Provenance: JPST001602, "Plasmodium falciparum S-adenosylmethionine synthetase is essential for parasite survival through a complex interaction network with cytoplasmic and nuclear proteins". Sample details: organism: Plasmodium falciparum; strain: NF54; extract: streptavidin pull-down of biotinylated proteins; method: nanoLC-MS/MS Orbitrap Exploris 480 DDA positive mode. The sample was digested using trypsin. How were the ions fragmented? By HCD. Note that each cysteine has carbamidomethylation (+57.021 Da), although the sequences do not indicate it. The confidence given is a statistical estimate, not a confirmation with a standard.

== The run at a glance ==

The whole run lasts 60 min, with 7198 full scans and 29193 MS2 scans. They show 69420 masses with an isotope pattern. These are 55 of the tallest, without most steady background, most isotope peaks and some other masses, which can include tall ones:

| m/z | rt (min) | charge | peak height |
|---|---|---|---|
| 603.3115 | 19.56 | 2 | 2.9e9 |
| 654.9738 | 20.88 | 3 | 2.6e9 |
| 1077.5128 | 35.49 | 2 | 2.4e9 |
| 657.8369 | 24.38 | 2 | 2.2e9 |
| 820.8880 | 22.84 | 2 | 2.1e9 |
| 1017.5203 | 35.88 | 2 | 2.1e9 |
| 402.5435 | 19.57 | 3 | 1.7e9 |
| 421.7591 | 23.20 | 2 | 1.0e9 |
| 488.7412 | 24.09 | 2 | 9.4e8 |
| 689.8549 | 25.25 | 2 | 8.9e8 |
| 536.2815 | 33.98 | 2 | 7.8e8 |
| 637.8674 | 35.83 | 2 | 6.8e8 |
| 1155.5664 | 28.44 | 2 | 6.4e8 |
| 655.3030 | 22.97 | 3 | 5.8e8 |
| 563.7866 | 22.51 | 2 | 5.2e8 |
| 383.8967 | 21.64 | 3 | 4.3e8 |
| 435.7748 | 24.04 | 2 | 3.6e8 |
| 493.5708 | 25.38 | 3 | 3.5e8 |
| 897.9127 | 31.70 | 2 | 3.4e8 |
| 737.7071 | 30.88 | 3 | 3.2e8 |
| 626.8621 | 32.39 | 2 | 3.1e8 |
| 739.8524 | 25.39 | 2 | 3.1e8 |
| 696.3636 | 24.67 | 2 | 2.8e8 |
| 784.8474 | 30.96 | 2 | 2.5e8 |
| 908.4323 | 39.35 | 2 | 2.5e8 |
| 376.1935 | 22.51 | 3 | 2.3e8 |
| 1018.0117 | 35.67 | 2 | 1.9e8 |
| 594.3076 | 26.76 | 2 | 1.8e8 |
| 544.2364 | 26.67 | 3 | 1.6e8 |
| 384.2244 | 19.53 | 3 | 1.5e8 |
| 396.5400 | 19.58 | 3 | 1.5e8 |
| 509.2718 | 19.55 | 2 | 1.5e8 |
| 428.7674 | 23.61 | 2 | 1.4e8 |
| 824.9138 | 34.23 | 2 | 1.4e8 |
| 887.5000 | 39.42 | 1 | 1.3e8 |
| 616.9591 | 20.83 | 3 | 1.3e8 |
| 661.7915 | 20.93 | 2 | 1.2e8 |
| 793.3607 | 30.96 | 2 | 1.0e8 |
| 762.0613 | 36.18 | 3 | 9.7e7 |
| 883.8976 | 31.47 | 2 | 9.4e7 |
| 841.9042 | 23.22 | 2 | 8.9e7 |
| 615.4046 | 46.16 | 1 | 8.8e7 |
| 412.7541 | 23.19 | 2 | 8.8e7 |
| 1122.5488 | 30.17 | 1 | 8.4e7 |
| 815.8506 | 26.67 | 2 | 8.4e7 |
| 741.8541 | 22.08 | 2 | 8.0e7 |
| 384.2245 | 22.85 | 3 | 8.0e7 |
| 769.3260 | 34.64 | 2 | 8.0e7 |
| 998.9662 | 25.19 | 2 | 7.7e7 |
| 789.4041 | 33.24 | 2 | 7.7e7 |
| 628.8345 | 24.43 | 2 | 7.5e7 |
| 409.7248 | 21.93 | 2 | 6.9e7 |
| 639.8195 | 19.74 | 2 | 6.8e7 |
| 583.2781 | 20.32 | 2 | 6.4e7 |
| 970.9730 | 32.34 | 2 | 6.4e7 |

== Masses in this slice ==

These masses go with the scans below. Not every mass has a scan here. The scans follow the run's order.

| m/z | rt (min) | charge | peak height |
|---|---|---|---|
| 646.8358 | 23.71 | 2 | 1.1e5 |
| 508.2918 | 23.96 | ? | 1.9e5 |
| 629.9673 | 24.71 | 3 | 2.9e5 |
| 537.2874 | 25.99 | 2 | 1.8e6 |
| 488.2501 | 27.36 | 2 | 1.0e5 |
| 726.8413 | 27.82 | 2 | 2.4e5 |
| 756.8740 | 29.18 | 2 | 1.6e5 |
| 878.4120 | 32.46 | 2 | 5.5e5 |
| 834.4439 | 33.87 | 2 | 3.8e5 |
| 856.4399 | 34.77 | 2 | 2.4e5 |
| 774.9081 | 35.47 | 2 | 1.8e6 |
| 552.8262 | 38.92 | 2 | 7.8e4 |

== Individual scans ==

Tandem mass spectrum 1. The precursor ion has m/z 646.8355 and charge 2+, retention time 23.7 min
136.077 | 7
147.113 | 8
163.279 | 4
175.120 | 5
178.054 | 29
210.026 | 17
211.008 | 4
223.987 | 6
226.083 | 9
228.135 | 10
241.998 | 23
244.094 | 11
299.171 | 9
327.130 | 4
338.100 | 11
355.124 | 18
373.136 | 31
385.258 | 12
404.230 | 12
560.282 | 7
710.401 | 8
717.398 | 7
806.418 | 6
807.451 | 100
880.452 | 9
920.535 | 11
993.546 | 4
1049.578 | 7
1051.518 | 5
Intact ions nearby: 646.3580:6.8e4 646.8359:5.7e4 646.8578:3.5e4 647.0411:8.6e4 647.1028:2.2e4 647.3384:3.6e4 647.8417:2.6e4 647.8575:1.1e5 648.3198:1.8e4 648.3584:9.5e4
Best candidate: no confident match

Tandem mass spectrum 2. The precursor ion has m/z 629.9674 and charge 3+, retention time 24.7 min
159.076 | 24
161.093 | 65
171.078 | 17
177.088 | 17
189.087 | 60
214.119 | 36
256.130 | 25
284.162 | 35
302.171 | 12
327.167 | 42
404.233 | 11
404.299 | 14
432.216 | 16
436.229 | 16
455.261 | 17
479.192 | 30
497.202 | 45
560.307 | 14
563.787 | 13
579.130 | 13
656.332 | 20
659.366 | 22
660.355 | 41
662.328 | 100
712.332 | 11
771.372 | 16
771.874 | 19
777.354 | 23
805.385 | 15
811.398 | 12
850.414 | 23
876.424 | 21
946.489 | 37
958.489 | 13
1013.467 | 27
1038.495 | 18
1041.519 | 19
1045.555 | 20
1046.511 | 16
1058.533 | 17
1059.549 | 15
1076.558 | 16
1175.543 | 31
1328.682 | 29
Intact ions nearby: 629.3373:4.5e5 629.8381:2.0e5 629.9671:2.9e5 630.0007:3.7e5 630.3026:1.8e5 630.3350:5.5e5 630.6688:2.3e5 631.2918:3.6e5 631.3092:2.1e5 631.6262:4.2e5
Best candidate: no confident match

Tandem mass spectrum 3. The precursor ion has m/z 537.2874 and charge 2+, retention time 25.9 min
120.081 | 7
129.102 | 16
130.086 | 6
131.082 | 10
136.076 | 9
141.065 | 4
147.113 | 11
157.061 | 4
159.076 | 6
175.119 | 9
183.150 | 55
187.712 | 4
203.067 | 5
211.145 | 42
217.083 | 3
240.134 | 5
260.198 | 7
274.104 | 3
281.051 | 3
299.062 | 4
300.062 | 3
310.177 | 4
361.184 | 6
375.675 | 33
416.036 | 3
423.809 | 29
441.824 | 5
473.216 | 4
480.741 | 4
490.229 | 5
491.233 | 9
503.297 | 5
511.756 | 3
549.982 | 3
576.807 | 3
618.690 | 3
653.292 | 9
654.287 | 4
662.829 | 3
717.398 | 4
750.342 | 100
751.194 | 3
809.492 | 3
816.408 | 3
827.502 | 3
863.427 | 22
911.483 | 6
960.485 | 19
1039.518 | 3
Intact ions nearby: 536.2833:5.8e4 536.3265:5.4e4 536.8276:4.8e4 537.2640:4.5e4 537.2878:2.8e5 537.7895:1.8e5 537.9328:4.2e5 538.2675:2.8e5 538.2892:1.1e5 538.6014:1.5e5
Best candidate: IPLPYEGER, near certain
Peak identities: imm(Y) = 136.08, y1 = 175.12, a2 = 183.15, b2 = 211.15, y3 = 361.18, y6++ = 375.68, y8++ = 480.74, y4 = 490.23, y5 = 653.29, y6 = 750.34, y7 = 863.43, y8 = 960.49

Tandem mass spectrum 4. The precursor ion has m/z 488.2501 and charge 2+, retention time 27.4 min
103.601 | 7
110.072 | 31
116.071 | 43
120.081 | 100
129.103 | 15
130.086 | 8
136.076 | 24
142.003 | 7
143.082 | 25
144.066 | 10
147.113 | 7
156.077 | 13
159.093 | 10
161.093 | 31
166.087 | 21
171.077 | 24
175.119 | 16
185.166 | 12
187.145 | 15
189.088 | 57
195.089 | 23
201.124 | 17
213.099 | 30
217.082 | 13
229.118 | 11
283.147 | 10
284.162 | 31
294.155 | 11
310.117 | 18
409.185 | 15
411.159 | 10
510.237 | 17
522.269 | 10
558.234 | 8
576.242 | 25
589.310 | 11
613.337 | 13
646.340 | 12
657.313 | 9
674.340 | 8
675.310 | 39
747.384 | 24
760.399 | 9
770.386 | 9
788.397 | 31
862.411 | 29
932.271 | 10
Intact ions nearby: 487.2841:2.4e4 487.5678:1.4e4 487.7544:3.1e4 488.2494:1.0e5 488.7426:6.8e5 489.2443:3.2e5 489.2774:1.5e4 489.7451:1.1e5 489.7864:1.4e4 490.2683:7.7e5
Best candidate: IDTGWLDR, very likely
Peak identities: imm(W) = 159.09, y1 = 175.12, a2 = 201.12, b2 = 229.12, y4 = 589.31, y5 = 646.34, y6 = 747.38, y7 = 862.41

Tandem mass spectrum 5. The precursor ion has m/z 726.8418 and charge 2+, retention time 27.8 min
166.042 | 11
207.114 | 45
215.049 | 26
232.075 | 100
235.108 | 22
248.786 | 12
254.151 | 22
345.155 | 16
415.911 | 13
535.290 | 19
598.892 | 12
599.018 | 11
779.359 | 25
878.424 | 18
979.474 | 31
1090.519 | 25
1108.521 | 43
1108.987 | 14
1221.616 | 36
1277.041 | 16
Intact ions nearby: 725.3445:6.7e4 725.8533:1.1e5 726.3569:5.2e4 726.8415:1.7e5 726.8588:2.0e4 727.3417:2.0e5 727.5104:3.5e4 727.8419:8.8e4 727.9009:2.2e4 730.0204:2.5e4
Best candidate: ACIETVEDGLMSK, near certain
Peak identities: b2 = 232.08, b3 = 345.16, y5 = 535.29, y7 = 779.36, y8 = 878.42, y9 = 979.47, y10-H2O = 1090.52, y10 = 1108.52, y11 = 1221.62

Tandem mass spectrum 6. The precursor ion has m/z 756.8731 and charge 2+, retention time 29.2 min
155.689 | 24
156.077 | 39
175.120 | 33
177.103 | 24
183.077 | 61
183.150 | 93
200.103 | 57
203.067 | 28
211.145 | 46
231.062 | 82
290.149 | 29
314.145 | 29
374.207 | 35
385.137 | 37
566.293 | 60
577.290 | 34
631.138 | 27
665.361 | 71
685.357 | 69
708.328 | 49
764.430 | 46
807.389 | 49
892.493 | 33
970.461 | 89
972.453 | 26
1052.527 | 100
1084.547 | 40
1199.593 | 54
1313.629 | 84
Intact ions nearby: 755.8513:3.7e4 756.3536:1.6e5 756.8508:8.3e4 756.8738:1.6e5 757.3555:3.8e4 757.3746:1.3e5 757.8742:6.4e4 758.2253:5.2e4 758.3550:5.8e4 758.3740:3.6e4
Best candidate: AQNFCQVVYLDR, near certain
Peak identities: y1 = 175.12, b2-NH3 = 183.08, b2 = 200.10, y2 = 290.15, b3 = 314.15, y6-NH3++ = 374.21, y4 = 566.29, y5 = 665.36, y6 = 764.43, y7 = 892.49, y8 = 1052.53, y9 = 1199.59, y10 = 1313.63

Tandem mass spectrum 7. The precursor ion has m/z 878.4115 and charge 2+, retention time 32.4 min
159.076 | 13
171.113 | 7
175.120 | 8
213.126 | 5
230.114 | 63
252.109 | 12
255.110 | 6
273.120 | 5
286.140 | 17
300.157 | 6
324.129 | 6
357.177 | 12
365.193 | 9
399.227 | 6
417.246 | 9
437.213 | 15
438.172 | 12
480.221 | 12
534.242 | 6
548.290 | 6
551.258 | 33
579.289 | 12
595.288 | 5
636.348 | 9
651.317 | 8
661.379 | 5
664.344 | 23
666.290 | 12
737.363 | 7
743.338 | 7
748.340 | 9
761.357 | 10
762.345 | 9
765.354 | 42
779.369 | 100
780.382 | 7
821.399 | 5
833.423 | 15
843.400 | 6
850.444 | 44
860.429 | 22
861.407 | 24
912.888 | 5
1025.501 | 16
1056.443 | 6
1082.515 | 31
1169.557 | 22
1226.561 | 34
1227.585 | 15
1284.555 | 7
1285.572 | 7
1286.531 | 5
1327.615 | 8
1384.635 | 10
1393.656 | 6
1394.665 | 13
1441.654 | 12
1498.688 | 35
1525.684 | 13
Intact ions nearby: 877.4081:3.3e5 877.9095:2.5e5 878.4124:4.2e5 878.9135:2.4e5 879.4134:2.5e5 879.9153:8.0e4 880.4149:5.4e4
Best candidate: SAVGGGTGSGFGCLMLER, near certain
Peak identities: b2 = 159.08, y1 = 175.12, GGGT internal = 273.12, y3 = 417.25, y4 = 548.29, y5 = 661.38, y6 = 821.40, y7-NH3 = 861.41, y8 = 1025.50, y9 = 1082.52, y10 = 1169.56, y11 = 1226.56, y12 = 1327.62, y13 = 1384.64, y14 = 1441.65, y15 = 1498.69

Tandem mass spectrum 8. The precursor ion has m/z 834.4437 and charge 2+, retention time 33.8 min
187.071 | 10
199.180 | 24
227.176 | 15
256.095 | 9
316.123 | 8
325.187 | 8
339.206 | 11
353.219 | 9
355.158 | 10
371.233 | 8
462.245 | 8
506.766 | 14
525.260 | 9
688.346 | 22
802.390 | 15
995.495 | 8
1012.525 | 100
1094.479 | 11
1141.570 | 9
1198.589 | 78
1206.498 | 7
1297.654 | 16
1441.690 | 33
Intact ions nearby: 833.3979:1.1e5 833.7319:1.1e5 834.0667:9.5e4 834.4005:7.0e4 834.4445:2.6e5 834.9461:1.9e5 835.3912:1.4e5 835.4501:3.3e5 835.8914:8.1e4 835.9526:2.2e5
Best candidate: ILGSVGEPINPETWR, near certain
Peak identities: GE internal = 187.07, a2 = 199.18, b2 = 227.18, PIN internal = 325.19, b4-H2O = 353.22, b4 = 371.23, y3 = 462.25, y8++ = 506.77, y5 = 688.35, y6 = 802.39, y8-NH3 = 995.50, y8 = 1012.53, y9 = 1141.57, y10 = 1198.59, y11 = 1297.65, y13 = 1441.69

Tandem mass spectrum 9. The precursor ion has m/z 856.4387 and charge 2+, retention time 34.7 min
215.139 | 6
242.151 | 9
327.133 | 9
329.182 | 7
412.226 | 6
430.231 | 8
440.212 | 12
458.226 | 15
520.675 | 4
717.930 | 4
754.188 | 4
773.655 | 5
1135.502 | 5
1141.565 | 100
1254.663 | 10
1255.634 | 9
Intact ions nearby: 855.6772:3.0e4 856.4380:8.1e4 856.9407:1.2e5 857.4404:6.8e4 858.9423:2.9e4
Best candidate: LGASEIM[Oxidation]HAPRSRDR, very likely
Peak identities: b3 = 242.15, b4 = 329.18, a5 = 430.23, b5-H2O = 440.21, b5 = 458.23, y9 = 1141.57, y10 = 1254.66

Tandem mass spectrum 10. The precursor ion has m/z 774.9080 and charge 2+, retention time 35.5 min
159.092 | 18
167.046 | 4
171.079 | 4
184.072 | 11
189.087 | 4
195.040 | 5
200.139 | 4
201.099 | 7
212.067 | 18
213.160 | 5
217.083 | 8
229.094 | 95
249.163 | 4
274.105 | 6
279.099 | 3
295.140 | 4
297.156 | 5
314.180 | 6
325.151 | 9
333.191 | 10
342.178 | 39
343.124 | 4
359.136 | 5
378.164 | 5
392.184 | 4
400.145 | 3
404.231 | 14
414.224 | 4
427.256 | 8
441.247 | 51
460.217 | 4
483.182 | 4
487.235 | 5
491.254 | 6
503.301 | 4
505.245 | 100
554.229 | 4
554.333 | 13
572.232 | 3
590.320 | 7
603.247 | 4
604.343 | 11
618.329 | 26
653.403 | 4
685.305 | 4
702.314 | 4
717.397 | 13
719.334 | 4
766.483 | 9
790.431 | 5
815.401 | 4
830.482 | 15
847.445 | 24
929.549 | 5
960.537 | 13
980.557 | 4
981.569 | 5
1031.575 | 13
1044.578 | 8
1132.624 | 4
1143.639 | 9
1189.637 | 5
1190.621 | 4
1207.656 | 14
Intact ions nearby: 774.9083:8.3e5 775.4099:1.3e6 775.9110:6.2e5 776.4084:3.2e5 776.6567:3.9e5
Best candidate: NNIYDVLVIPGGM[Oxidation]K, near certain
Peak identities: a2 = 201.10, b2-NH3 = 212.07, VL internal = 213.16, b2 = 229.09, YD internal = 279.10, a3 = 314.18, b3-NH3 = 325.15, b3 = 342.18, PGGM[Oxidation] internal = 359.14, YDV internal = 378.16, IYD internal = 392.18, DVLV internal = 427.26, y5-CH4SO = 441.25, b4-H2O = 487.24, IYDV internal = 491.25, b4 = 505.25, y6-CH4SO = 554.33, b5-NH3 = 603.25, y6 = 618.33, y7-CH4SO = 653.40, b6-NH3 = 702.31, y7 = 717.40, b6 = 719.33, y8-CH4SO = 766.48, b7-NH3 = 815.40, y8 = 830.48, y9 = 929.55, b9 = 1044.58, y11-CH4SO = 1143.64, y11-H2O = 1189.64, y11-NH3 = 1190.62, y11 = 1207.66

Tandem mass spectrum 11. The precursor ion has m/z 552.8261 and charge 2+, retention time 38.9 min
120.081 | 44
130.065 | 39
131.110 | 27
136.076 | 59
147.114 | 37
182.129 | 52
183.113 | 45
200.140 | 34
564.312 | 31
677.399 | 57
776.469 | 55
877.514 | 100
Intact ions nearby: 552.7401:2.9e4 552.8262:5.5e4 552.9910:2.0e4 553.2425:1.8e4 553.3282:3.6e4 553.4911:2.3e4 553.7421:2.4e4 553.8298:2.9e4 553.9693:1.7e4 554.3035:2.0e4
Best candidate: QVTVLELFR, very likely
Peak identities: imm(F) = 120.08, a2 = 200.14, y4 = 564.31, y5 = 677.40, y6 = 776.47, y7 = 877.51

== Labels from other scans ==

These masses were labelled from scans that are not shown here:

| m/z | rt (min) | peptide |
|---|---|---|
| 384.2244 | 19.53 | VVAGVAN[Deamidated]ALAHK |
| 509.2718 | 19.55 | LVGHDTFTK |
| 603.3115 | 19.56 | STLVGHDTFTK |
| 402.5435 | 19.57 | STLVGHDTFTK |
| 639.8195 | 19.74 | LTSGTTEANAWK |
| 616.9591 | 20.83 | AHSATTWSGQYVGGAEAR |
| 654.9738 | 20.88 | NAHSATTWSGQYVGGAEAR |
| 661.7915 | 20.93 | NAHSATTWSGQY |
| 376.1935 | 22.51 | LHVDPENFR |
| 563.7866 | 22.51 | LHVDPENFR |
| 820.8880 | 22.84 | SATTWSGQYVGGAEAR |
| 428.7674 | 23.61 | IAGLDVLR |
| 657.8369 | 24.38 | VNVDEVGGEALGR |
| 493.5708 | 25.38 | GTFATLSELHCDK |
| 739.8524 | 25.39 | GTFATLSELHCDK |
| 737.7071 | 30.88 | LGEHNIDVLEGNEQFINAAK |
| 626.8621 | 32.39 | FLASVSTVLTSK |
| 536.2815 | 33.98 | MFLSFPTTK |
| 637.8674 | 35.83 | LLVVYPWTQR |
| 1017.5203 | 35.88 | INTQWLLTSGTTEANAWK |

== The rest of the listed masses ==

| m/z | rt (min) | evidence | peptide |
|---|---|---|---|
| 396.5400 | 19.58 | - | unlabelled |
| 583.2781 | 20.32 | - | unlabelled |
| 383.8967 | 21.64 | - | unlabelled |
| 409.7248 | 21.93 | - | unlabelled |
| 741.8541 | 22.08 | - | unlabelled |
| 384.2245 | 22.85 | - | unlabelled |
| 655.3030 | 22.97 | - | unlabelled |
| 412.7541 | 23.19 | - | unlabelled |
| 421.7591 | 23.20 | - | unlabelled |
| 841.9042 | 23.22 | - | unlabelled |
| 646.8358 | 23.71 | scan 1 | unlabelled |
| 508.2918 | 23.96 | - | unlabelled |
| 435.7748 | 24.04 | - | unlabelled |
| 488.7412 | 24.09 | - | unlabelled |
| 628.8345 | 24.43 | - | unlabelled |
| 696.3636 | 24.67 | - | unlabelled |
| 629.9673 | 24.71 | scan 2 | unlabelled |
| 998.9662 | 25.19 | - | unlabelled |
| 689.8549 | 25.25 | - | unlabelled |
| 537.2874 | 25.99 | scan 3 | IPLPYEGER |
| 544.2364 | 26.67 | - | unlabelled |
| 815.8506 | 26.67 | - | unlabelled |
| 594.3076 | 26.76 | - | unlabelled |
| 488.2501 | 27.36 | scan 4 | IDTGWLDR |
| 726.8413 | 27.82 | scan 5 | ACIETVEDGLMSK |
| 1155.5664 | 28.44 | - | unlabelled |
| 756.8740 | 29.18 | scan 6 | AQNFCQVVYLDR |
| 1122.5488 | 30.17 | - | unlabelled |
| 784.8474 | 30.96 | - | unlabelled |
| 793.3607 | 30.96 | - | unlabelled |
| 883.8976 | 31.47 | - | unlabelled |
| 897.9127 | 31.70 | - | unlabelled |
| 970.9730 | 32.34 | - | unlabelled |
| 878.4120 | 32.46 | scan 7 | SAVGGGTGSGFGCLMLER |
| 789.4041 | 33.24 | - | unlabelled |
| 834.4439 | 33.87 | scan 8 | ILGSVGEPINPETWR |
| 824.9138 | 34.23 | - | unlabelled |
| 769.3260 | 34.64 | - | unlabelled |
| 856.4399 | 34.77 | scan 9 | LGASEIM[Oxidation]HAPRSRDR |
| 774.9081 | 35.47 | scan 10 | NNIYDVLVIPGGM[Oxidation]K |
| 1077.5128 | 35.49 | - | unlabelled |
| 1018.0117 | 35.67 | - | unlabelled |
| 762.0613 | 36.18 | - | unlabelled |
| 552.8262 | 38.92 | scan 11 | QVTVLELFR |
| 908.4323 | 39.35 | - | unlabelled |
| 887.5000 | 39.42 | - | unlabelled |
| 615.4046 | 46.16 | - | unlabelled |